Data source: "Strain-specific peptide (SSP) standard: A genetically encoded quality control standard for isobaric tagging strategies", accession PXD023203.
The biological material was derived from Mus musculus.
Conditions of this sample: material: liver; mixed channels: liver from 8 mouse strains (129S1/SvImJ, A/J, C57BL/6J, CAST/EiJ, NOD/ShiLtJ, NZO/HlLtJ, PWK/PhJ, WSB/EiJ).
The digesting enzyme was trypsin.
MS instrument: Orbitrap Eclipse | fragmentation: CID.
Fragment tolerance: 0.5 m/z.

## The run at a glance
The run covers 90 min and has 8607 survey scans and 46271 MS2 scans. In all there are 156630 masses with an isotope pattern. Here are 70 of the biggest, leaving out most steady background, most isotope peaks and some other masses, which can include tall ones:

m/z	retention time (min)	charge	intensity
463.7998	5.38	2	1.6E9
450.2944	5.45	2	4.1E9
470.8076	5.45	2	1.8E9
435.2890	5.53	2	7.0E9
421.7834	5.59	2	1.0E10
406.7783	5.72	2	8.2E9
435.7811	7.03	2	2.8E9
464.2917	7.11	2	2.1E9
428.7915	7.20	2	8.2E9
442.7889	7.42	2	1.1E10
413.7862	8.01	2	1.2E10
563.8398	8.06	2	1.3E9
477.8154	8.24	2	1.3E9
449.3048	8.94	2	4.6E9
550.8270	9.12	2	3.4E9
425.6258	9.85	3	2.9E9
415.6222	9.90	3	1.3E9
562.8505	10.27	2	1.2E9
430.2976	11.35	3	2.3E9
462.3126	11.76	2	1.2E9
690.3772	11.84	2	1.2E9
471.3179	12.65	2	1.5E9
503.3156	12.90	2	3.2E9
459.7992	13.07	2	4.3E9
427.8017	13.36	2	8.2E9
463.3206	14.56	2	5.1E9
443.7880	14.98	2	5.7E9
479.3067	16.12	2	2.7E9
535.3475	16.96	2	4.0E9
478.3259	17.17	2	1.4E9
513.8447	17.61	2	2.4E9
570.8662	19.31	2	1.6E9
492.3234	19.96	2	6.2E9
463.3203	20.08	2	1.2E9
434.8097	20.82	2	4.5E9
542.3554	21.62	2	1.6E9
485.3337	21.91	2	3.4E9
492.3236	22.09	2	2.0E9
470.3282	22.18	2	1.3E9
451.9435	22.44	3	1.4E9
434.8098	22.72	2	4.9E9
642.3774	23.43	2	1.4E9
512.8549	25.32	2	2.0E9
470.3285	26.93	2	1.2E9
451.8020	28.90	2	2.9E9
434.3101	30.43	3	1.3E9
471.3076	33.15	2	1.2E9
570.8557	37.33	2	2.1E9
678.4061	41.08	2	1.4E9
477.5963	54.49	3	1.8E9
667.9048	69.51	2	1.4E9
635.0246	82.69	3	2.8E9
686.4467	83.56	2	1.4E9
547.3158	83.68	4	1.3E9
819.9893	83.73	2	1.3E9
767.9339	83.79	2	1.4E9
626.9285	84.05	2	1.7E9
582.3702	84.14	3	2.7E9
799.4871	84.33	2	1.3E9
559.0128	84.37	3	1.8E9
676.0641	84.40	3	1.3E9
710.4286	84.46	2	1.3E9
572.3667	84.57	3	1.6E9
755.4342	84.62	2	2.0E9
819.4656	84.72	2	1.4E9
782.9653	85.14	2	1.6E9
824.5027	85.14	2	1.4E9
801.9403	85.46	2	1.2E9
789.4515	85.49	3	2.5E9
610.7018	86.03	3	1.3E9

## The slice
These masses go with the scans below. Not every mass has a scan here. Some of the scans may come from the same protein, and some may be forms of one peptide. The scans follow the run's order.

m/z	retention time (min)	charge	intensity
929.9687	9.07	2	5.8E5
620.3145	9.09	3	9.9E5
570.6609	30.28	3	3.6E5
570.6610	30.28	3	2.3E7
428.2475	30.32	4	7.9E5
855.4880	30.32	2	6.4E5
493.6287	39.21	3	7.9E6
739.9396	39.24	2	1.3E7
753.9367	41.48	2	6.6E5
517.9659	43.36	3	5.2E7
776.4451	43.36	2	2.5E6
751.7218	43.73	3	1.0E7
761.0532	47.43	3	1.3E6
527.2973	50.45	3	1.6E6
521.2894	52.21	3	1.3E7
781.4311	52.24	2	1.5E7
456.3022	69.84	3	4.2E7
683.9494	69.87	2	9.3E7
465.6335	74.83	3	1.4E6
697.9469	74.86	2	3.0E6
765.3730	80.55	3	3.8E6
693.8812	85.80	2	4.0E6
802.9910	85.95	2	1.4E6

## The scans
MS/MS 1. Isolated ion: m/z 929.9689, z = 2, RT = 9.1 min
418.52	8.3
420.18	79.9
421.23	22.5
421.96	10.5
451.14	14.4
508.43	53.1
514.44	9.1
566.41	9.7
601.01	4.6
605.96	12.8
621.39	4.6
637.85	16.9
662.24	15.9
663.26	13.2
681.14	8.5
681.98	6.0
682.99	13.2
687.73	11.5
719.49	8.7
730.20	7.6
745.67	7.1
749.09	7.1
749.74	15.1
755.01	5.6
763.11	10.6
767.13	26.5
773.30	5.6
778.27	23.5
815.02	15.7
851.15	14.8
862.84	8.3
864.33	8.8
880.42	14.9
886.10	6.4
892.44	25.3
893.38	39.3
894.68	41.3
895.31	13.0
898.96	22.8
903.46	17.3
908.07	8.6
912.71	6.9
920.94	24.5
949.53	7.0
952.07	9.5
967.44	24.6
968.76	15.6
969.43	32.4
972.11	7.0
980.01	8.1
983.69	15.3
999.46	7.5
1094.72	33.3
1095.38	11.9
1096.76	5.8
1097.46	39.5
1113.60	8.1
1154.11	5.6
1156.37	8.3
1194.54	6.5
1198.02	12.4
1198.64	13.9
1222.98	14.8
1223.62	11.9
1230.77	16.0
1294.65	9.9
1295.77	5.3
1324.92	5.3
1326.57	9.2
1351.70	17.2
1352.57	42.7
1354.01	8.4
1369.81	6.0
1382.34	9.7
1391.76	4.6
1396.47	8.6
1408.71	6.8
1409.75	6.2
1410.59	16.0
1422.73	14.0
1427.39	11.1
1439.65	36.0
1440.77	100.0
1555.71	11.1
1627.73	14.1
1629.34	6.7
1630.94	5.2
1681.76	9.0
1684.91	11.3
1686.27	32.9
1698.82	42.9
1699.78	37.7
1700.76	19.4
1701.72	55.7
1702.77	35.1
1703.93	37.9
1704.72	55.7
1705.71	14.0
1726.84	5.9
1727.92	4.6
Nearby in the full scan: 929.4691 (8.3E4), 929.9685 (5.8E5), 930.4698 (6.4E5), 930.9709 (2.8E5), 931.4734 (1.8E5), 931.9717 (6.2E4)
Match: [TMTpro]-DGGQTESNEEGK[TMTpro]
Estimated confidence: 0.99
Alternative assignments: none
Peak annotations: 420.18 b1, 421.23 b1 M+1, 451.14 y1, 508.43 y2, 662.24 b4, 880.42 y5, 892.44 b6, 920.94 p-H2O++, 949.53 y6-H2O, 967.44 y6, 1194.54 a9, 1351.70 b10, 1408.71 b11, 1409.75 b11 M+1, 1439.65 y11

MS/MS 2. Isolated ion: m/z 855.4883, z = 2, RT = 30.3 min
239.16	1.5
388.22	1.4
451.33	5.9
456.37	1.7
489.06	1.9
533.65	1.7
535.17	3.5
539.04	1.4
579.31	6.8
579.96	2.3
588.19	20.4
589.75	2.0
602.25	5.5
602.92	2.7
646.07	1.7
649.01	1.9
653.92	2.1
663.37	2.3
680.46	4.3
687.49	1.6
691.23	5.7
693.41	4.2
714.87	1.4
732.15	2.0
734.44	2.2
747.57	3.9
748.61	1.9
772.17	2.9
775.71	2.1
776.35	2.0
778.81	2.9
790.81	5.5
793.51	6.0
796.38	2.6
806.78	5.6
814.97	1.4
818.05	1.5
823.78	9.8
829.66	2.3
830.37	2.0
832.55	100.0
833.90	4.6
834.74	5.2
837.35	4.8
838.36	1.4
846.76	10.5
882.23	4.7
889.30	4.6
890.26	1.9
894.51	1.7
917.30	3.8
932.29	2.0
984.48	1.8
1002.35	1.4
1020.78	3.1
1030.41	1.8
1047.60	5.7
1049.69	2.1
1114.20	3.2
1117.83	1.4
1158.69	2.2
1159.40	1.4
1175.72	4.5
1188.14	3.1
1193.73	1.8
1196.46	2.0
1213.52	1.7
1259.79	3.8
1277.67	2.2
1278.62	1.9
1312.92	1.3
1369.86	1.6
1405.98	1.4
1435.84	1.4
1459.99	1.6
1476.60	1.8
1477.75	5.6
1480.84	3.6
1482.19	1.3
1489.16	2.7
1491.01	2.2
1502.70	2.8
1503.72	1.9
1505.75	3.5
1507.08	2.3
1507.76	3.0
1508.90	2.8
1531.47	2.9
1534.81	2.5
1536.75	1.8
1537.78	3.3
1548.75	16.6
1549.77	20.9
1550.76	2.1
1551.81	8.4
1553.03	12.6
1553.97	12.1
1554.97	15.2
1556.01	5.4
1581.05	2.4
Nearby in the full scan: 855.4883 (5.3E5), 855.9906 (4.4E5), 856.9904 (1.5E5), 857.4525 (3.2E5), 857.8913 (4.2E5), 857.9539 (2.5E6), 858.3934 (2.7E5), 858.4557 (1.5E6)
Match: [TMTpro]-S[Formyl]DRPELTGAK[TMTpro]
Estimated confidence: 0.85
Alternative assignments: something unlisted, probability 0.15
Peak annotations: 451.33 y1, 535.17 b2, 579.31 y3, 588.19 y8++, 680.46 y4, 691.23 b3, 793.51 y5, 846.76 p-H2O++, 917.30 b5, 1158.69 y8-NH3, 1175.72 y8, 1259.79 b9

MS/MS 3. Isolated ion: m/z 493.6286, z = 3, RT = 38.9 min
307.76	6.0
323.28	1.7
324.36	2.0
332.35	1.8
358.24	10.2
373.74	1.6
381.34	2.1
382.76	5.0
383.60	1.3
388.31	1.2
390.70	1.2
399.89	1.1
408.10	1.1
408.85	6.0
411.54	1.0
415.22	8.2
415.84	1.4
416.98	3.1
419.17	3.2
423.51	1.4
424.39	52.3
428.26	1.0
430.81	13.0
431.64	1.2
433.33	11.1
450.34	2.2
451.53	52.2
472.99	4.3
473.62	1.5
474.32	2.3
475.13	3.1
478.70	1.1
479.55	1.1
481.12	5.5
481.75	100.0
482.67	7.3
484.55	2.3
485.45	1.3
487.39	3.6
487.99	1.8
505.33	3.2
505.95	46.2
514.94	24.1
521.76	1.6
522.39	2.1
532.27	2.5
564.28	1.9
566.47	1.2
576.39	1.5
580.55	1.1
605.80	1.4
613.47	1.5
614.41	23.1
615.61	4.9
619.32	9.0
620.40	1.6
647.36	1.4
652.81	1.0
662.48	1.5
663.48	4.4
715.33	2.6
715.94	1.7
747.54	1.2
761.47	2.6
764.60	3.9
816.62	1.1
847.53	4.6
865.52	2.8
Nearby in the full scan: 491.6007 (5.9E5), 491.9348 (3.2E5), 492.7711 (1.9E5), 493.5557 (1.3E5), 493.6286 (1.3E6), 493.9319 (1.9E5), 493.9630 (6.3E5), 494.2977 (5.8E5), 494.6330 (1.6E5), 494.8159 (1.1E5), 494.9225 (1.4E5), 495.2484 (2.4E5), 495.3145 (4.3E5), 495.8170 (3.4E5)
Match: [TMTpro]-ATSVTTYK[TMTpro]
Estimated confidence: 0.98
Alternative assignments: none
Peak annotations: 358.24 y3++, 408.85 y4++, 424.39 b6-H2O++, 433.33 b6++ or y1-H2O, 451.53 y1, 505.95 b7-H2O++, 514.94 b7++, 614.41 y2, 615.61 y2 M+1, 663.48 b4, 764.60 b5, 847.53 b6-H2O, 865.52 b6

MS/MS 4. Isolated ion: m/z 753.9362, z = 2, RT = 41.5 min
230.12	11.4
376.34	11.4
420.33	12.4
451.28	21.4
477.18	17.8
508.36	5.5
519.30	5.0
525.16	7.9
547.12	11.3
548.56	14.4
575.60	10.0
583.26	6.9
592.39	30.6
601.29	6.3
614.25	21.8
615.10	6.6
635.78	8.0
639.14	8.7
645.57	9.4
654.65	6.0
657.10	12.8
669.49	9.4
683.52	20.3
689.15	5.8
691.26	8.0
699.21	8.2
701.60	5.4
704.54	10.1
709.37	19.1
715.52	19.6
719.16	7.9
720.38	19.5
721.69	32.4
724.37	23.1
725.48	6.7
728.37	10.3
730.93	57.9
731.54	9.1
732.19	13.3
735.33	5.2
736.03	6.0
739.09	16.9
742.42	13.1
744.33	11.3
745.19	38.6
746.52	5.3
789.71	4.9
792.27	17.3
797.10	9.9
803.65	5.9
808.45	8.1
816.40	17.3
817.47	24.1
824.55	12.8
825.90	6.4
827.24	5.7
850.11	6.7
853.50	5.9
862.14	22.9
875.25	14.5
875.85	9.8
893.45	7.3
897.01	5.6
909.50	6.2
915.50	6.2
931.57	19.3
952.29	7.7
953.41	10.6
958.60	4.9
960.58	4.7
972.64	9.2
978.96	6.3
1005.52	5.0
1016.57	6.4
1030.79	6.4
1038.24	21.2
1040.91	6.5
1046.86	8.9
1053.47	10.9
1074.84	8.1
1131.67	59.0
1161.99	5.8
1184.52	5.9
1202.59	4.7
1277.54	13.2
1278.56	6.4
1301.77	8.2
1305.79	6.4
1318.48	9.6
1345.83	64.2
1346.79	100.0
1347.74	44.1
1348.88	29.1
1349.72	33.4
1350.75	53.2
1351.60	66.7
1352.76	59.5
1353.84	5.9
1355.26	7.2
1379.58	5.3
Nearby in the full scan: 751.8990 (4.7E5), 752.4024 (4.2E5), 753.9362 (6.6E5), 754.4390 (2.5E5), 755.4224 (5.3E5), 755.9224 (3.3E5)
Against scan 3, the neutral mass is about 27.99 Da heavier. Shared peaks include scan 3's y1 and y2. Moved by the same mass: that scan's b4 to 691.26, b5 to 792.27, b6 to 893.45.
Match: [TMTpro]-ATS[Formyl]VTTYK[TMTpro]
Estimated confidence: 0.90
Alternative assignments: none
Peak annotations: 376.34 b1, 451.28 y1, 477.18 b2, 592.39 b3, 614.25 y2, 615.10 y2 M+1, 691.26 b4, 715.52 y3, 745.19 p-H2O++, 792.27 b5, 816.40 y4, 893.45 b6, 915.50 y5, 1131.67 y7

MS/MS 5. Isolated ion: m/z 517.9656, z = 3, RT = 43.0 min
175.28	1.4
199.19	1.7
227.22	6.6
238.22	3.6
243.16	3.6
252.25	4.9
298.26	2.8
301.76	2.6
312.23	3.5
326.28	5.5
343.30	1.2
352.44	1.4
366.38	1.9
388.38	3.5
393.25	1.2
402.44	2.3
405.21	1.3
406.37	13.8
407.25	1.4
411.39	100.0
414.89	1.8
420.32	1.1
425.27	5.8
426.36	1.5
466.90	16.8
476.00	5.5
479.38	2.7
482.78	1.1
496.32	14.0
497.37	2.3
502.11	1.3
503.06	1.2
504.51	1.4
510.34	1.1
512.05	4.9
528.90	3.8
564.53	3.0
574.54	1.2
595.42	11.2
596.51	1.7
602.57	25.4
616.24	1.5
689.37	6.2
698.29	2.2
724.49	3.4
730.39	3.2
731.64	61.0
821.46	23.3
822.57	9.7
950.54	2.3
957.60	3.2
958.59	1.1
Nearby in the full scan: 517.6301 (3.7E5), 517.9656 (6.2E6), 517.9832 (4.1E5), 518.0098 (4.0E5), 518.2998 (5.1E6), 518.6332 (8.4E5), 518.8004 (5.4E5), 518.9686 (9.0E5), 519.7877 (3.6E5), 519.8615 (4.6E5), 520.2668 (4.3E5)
Match: [TMTpro]-TPVEPEVAIHR
Estimated confidence: 0.99
Alternative assignments: none
Peak annotations: 298.26 y5++, 312.23 y2, 402.44 y7-H2O++, 406.37 b1, 407.25 b1 M+1, 411.39 y7++, 425.27 y3, 426.36 y3 M+1, 466.90 y8-H2O++, 476.00 y8++, 496.32 y4, 497.37 y4 M+1, 512.05 p-H2O+++, 528.90 b7++, 564.53 b8++, 595.42 y5, 596.51 y5 M+1, 602.57 b3, 689.37 b10++, 724.49 y6, 731.64 b4, 821.46 y7, 822.57 y7 M+1, 950.54 y8, 957.60 b6, 958.59 b6 M+1

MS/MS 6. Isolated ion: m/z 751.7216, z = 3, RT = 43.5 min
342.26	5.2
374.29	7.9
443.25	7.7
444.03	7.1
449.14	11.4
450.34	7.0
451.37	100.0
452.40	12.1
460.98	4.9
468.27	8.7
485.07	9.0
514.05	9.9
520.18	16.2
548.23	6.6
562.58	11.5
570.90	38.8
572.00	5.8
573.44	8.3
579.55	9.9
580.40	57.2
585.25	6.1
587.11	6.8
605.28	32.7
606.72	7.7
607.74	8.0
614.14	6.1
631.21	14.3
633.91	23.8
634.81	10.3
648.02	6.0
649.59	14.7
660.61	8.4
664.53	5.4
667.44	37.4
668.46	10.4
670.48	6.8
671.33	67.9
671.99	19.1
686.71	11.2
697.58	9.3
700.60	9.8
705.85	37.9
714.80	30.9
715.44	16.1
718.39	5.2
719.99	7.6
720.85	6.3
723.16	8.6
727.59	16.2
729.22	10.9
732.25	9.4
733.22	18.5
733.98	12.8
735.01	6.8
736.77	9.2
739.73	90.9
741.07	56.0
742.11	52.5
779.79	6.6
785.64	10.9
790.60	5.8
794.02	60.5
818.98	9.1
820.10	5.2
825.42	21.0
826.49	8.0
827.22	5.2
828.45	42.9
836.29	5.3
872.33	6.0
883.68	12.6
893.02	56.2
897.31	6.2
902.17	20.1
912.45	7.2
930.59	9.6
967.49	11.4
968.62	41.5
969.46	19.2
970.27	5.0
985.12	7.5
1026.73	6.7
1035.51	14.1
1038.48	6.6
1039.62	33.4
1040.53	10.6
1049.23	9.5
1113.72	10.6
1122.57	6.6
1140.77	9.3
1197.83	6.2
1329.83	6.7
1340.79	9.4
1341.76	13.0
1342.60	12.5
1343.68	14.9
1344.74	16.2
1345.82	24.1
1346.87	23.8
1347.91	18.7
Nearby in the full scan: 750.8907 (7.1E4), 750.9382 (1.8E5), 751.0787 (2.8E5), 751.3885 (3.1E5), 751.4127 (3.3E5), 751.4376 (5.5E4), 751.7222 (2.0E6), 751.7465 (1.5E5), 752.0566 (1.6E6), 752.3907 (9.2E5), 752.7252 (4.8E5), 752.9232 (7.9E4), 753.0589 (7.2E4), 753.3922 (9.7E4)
Match: [TMTpro]-GTSFEAAATSGGSASSEK[TMTpro]
Estimated confidence: 0.99
Alternative assignments: none
Peak annotations: 451.37 y1, 452.40 y1 M+1, 514.05 y8++, 570.90 b9++, 580.40 y2, 605.28 b10-H2O++, 633.91 b11-H2O++, 667.44 y3, 668.46 y3 M+1, 671.33 b12++, 714.80 b13++ or y13++, 794.02 b15++, 825.42 y5, 826.49 b5, 828.45 b16-H2O++, 893.02 b17-H2O++, 902.17 b17++, 912.45 y6, 968.62 b7, 1026.73 y8, 1039.62 b8, 1040.53 b8 M+1, 1113.72 y9, 1122.57 b9-H2O, 1140.77 b9, 1341.76 b12, 1342.60 b12 M+1

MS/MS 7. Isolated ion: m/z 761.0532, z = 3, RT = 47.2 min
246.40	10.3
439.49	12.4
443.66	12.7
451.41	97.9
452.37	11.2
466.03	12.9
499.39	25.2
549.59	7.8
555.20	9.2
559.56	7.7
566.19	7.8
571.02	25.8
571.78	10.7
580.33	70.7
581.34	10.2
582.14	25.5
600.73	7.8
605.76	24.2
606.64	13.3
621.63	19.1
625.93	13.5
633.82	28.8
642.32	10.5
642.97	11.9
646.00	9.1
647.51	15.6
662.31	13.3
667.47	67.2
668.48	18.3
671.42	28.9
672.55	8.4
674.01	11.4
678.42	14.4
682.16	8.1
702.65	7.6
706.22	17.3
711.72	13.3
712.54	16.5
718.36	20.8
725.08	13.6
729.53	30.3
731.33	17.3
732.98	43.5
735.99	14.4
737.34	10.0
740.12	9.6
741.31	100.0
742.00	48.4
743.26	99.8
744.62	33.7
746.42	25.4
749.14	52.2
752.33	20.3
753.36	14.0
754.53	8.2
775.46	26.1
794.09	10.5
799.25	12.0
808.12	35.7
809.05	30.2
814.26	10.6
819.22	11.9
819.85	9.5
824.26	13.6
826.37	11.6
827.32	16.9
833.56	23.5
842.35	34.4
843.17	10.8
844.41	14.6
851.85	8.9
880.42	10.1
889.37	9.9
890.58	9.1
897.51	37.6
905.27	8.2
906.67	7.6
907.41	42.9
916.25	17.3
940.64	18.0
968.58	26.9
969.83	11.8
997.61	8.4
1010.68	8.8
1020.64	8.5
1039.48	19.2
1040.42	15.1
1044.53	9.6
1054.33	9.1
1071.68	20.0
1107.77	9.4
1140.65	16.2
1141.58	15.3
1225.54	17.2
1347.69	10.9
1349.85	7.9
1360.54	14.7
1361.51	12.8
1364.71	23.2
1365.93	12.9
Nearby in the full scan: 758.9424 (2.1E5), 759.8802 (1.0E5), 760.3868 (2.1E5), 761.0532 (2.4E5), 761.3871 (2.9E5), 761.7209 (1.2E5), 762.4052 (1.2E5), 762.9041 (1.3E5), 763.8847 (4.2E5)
Compared with scan 6, this peptide measures about 27.99 Da heavier. Recurring here: that scan's b7, b9, b9++, b12++, y1, y2 and y3. Moved by the same mass, divided by the ion's charge: scan 6's b15++ to 808.12, b17++ to 916.25, y6 to 940.64.
Match: [TMTpro]-GTSFEAAATSGGS[Formyl]ASSEK[TMTpro]
Estimated confidence: 0.85
Alternative assignments: something unlisted, probability 0.15
Peak annotations: 451.41 y1, 452.37 y1 M+1, 571.02 b9++, 580.33 y2, 581.34 y2 M+1, 642.97 b11++, 667.47 y3, 668.48 y3 M+1, 671.42 b12++, 754.53 y4, 808.12 b15++, 897.51 b6, 916.25 b17++, 940.64 y6, 968.58 b7, 997.61 y7, 1140.65 b9

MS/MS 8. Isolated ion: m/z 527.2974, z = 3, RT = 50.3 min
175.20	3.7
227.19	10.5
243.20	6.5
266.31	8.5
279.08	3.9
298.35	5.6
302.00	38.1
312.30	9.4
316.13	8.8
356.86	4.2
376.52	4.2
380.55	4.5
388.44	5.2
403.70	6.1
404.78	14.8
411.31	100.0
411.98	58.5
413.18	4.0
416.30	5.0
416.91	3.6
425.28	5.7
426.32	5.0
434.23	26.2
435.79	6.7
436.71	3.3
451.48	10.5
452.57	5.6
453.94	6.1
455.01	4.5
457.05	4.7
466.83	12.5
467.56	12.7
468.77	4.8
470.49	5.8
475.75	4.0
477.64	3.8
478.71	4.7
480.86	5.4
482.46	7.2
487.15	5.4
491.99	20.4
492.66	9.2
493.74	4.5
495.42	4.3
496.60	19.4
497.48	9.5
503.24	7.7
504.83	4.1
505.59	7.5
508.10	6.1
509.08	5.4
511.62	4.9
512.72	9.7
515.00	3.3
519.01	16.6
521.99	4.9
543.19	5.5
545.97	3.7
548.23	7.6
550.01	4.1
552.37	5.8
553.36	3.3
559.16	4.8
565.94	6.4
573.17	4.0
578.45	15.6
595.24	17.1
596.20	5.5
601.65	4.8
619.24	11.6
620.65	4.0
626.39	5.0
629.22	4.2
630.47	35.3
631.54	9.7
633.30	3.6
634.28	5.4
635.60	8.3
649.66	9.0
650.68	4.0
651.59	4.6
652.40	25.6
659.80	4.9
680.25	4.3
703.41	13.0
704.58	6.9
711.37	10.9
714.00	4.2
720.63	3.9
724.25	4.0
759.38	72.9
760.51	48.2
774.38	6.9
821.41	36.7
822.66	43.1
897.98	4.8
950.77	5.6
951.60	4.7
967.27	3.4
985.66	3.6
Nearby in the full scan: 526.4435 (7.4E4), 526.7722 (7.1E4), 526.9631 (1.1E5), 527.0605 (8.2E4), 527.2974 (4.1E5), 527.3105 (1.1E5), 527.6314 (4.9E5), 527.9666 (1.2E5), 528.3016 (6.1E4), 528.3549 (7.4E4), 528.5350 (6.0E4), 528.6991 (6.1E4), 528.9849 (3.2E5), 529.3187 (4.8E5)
Against scan 5, the neutral mass is about 28.00 Da heavier. The peaks in common include scan 5's y2, y3, y5, y7 and y7++. Moved by the same mass, divided by the ion's charge: that scan's b1 to 434.23, b3 to 630.47, b4 to 759.38, b8++ to 578.45, b10++ to 703.41.
Match: [TMTpro]-T[Formyl]PVEPEVAIHR
Estimated confidence: 0.90
Alternative assignments: none
Peak annotations: 175.20 y1, 266.31 b2++, 312.30 y2, 411.31 y7++, 425.28 y3, 434.23 b1, 466.83 y8-H2O++, 503.24 a2, 578.45 b8++, 595.24 y5, 596.20 y5 M+1, 630.47 b3, 631.54 b3 M+1, 703.41 b10++, 759.38 b4, 821.41 y7

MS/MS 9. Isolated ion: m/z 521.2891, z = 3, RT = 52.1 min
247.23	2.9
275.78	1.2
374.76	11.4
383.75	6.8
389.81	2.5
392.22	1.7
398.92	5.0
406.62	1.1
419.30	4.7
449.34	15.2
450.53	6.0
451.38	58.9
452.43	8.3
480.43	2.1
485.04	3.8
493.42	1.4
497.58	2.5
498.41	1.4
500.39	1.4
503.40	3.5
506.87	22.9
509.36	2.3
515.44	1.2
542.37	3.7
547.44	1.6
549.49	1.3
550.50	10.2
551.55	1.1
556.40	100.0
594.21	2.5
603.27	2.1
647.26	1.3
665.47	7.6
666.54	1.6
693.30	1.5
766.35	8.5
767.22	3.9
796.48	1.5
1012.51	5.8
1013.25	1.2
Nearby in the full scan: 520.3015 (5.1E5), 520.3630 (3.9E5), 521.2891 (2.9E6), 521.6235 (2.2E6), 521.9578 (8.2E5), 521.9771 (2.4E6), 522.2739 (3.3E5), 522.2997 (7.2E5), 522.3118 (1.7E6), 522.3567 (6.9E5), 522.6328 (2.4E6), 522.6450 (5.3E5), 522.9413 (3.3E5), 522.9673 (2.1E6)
Match: [TMTpro]-NPSYMDVK[TMTpro]
Estimated confidence: 0.99
Alternative assignments: none
Peak annotations: 374.76 b4-H2O++, 383.75 b4++, 389.81 y4-H2O++, 398.92 y4++, 419.30 b1, 449.34 b5++, 451.38 y1, 452.43 y1 M+1, 480.43 y5++, 506.87 b6++, 550.50 y2, 551.55 y2 M+1, 556.40 b7++, 603.27 b3, 665.47 y3, 666.54 y3 M+1, 766.35 b4, 767.22 b4 M+1, 796.48 y4, 1012.51 b6

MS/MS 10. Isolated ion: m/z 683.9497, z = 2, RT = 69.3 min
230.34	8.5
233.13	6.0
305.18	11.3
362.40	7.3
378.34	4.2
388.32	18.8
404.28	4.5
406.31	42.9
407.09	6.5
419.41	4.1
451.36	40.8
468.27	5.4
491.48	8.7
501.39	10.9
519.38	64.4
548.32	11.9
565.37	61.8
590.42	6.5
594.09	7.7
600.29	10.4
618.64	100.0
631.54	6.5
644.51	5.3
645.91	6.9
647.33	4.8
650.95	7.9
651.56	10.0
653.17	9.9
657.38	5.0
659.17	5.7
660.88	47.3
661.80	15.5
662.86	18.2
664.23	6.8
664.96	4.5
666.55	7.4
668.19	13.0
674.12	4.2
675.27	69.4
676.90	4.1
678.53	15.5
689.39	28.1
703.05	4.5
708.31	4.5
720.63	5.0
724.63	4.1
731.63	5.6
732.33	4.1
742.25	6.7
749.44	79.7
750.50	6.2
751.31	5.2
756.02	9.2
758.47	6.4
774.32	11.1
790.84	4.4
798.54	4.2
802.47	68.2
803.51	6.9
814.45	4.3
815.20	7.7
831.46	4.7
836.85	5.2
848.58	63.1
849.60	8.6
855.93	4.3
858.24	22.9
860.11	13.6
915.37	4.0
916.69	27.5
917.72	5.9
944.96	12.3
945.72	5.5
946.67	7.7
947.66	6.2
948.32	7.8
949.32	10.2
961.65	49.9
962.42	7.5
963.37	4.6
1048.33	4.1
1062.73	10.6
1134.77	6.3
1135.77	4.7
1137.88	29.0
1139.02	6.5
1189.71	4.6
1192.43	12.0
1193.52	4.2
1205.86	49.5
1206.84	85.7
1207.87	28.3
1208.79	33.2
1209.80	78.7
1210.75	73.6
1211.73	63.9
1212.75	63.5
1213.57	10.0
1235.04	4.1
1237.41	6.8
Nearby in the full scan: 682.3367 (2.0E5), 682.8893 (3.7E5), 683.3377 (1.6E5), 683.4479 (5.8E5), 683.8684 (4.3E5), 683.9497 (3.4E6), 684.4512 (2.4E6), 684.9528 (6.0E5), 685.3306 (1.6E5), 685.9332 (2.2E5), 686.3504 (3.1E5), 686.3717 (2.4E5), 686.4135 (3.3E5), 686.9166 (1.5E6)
Match: [TMTpro]-TIVAINK[TMTpro]
Estimated confidence: 0.99
Alternative assignments: none
Peak annotations: 378.34 a1, 406.31 b1, 451.36 y1, 491.48 a2, 501.39 b2-H2O, 519.38 b2, 548.32 y2-NH3, 565.37 y2, 590.42 a3, 600.29 b3-H2O, 618.64 b3, 675.27 p-H2O++, 678.53 y3, 689.39 b4, 749.44 y4, 750.50 y4 M+1, 802.47 b5, 803.51 b5 M+1, 848.58 y5, 849.60 y5 M+1, 916.69 b6, 917.72 b6 M+1, 961.65 y6

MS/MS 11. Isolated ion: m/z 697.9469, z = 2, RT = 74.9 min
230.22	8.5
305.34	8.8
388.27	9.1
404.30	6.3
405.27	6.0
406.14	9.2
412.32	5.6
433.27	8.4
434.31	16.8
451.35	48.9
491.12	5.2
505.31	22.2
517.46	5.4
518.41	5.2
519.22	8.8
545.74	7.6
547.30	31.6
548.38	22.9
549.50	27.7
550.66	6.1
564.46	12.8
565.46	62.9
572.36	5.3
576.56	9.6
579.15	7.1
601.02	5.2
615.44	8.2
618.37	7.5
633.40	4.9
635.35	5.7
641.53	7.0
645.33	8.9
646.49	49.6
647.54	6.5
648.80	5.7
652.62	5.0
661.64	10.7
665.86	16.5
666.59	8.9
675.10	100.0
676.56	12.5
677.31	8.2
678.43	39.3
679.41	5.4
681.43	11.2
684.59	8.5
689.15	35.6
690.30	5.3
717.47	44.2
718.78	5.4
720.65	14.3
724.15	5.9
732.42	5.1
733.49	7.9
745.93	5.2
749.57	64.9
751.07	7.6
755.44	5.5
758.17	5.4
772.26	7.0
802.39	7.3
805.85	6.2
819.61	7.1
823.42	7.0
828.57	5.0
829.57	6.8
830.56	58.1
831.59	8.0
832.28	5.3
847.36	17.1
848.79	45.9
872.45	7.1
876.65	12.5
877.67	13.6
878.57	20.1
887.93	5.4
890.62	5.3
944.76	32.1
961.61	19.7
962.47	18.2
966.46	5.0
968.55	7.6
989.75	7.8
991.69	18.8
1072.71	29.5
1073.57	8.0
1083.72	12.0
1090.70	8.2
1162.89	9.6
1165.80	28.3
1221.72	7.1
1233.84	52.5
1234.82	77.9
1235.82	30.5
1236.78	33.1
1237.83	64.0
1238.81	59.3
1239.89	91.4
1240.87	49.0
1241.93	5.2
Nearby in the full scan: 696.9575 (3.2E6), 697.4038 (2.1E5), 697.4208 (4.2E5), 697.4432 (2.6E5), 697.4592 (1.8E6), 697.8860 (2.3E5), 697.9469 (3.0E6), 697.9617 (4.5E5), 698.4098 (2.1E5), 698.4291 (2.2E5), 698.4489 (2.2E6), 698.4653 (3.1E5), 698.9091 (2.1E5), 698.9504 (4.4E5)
Relative to scan 10, the neutral mass is about 27.99 Da heavier. The peaks in common include scan 10's y1, y2, y3, y4, y5 and y6. Shifted by that mass: that scan's b1 to 434.31, b2 to 547.30, b3 to 646.49, b4 to 717.47, b5 to 830.56.
Match: [TMTpro]-T[Formyl]IVAINK[TMTpro]
Estimated confidence: 0.90
Alternative assignments: none
Peak annotations: 433.27 y1-H2O, 434.31 b1, 451.35 y1, 547.30 b2, 565.46 y2, 618.37 a3, 646.49 b3, 647.54 b3 M+1, 678.43 y3, 679.41 y3 M+1, 689.15 p-H2O++, 717.47 b4, 732.42 y4-NH3, 749.57 y4, 830.56 b5, 848.79 y5, 944.76 b6, 961.61 y6

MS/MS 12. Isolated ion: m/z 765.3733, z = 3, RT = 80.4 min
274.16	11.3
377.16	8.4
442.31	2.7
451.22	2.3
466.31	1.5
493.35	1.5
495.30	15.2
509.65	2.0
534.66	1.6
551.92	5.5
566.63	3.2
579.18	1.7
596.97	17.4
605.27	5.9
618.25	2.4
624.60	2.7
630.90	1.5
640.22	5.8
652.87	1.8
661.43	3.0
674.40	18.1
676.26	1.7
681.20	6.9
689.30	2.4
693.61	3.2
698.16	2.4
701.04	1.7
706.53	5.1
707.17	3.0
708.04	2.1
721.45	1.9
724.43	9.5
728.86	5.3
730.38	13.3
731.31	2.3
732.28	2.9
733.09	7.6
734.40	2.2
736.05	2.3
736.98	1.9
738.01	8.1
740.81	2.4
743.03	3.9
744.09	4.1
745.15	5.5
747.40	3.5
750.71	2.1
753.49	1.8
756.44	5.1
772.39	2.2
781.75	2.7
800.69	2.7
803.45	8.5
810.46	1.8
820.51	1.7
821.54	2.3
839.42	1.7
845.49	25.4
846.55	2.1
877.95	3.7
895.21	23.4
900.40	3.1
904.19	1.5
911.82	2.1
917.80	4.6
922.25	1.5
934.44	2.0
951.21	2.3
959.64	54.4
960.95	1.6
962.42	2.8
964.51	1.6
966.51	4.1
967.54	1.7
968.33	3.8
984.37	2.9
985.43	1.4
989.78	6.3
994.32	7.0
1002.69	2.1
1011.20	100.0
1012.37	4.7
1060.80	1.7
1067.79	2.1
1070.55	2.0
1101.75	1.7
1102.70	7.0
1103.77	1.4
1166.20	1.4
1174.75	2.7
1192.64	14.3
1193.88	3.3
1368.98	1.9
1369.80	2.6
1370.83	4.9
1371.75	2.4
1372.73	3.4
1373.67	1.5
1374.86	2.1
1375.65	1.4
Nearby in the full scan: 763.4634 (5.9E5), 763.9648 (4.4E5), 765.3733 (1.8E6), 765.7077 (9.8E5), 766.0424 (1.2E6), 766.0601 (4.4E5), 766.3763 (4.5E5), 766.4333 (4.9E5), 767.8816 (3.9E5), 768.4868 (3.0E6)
Match: [TMTpro]-HPHDIIDDINSGAVECPAS
Estimated confidence: 0.99
Alternative assignments: none
Peak annotations: 274.16 y3, 377.16 y4, 442.31 b1, 596.97 b14+++, 605.27 y6, 674.40 b16+++, 724.43 b18-H2O+++, 730.38 b18+++, 738.01 b10++, 845.49 b13++, 895.21 b14++, 934.44 y10, 959.64 b15++, 1011.20 b16++

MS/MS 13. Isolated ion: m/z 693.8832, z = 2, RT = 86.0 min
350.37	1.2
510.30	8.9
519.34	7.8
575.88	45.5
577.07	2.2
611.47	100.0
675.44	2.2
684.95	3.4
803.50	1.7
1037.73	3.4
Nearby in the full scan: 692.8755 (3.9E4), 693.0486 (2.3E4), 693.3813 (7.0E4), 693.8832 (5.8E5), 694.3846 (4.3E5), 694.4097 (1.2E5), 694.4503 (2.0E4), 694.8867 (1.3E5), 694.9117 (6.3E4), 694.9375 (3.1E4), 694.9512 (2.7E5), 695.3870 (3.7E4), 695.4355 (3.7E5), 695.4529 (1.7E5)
Match: [TMTpro]-AEAVQSFLAF
Estimated confidence: 0.90
Alternative assignments: none
Peak annotations: 350.37 y3, 675.44 b4, 684.95 p-H2O++, 803.50 b5, 1037.73 b7

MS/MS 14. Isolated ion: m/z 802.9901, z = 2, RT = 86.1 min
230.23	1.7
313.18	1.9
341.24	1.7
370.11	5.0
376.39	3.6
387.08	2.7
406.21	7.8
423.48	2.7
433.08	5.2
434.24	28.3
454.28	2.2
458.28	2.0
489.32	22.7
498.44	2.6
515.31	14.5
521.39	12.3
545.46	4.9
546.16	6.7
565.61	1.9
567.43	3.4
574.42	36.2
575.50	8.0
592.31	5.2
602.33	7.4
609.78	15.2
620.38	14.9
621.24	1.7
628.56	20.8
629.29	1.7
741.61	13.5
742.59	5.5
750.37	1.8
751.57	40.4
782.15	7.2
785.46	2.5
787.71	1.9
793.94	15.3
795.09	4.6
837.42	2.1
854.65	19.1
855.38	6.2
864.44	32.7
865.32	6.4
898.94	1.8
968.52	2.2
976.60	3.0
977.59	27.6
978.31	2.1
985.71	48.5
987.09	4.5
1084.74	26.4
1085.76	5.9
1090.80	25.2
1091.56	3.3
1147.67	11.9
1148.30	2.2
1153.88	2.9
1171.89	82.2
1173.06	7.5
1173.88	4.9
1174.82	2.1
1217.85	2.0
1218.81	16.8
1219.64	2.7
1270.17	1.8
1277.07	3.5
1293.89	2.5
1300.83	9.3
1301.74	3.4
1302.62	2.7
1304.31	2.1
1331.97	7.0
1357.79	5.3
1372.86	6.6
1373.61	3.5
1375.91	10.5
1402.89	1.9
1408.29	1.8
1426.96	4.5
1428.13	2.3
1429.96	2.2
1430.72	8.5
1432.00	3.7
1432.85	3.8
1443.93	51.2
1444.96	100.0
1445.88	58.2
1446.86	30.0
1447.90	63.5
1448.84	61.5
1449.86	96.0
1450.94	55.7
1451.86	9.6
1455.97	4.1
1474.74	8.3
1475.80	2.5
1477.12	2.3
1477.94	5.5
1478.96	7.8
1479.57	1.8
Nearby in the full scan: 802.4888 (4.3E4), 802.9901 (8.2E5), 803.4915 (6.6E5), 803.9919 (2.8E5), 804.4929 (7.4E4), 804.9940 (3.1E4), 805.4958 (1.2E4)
Match: [TMTpro]-ESVMIIIGALVR
Estimated confidence: 0.99
Alternative assignments: none
Peak annotations: 406.21 a1, 434.24 b1, 458.28 y4, 498.44 y5-NH3, 515.31 y5, 521.39 b2, 592.31 a3, 602.33 b3-H2O, 620.38 b3, 621.24 b3 M+1, 628.56 y6, 741.61 y7, 742.59 y7 M+1, 751.57 b4, 793.94 p-H2O++, 854.65 y8, 864.44 b5, 865.32 b5 M+1, 977.59 b6, 985.71 y9, 1084.74 y10, 1085.76 y10 M+1, 1090.80 b7, 1147.67 b8, 1153.88 y11-H2O, 1171.89 y11, 1173.06 y11 M+1, 1218.81 b9, 1219.64 b9 M+1, 1331.97 b10, 1430.72 b11

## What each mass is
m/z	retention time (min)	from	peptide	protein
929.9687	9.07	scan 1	[TMTpro]-DGGQTESNEEGK[TMTpro]	Ubap2l
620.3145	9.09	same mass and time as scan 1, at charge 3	[TMTpro]-DGGQTESNEEGK[TMTpro]	Ubap2l
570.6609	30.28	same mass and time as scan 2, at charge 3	[TMTpro]-S[Formyl]DRPELTGAK[TMTpro]	Etfa
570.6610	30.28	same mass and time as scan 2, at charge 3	[TMTpro]-S[Formyl]DRPELTGAK[TMTpro]	Etfa
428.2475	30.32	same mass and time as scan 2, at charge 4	[TMTpro]-S[Formyl]DRPELTGAK[TMTpro]	Etfa
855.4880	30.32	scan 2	[TMTpro]-S[Formyl]DRPELTGAK[TMTpro]	Etfa
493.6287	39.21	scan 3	[TMTpro]-ATSVTTYK[TMTpro]	Mttp
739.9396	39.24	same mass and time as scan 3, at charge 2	[TMTpro]-ATSVTTYK[TMTpro]	Mttp
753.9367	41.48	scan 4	[TMTpro]-ATS[Formyl]VTTYK[TMTpro]	Mttp
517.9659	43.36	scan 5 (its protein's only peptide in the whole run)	[TMTpro]-TPVEPEVAIHR	Rps20 (rests on one peptide)
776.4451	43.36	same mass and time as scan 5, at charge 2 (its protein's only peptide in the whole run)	[TMTpro]-TPVEPEVAIHR	Rps20 (rests on one peptide)
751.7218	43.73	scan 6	[TMTpro]-GTSFEAAATSGGSASSEK[TMTpro]	Etfa
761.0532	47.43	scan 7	[TMTpro]-GTSFEAAATSGGS[Formyl]ASSEK[TMTpro]	Etfa
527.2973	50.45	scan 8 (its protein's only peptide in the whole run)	[TMTpro]-T[Formyl]PVEPEVAIHR	Rps20 (rests on one peptide)
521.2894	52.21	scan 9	[TMTpro]-NPSYMDVK[TMTpro]	Mttp
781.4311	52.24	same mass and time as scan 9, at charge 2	[TMTpro]-NPSYMDVK[TMTpro]	Mttp
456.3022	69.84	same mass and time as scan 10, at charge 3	[TMTpro]-TIVAINK[TMTpro]	Etfa
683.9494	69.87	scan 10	[TMTpro]-TIVAINK[TMTpro]	Etfa
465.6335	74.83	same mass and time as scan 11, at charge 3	[TMTpro]-T[Formyl]IVAINK[TMTpro]	Etfa
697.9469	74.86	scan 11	[TMTpro]-T[Formyl]IVAINK[TMTpro]	Etfa
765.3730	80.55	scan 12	[TMTpro]-HPHDIIDDINSGAVECPAS	Rpl12
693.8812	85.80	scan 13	[TMTpro]-AEAVQSFLAF	Mttp
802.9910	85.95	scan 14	[TMTpro]-ESVMIIIGALVR	Mttp

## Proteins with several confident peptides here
- Scans 2, 6, 7, 10 and 11: 3 peptides of Electron transfer flavoprotein subunit alpha, mitochondrial (Etfa, Q99LC5). These scans cover residues 170-187, 207-216 and 295-301 of its 333 residues.
- Scans 3, 4, 9, 13 and 14: 4 peptides of Microsomal triglyceride transfer protein large subunit (Mttp, O08601). These scans cover residues 214-221, 323-332, 426-437 and 550-557 of its 894 residues.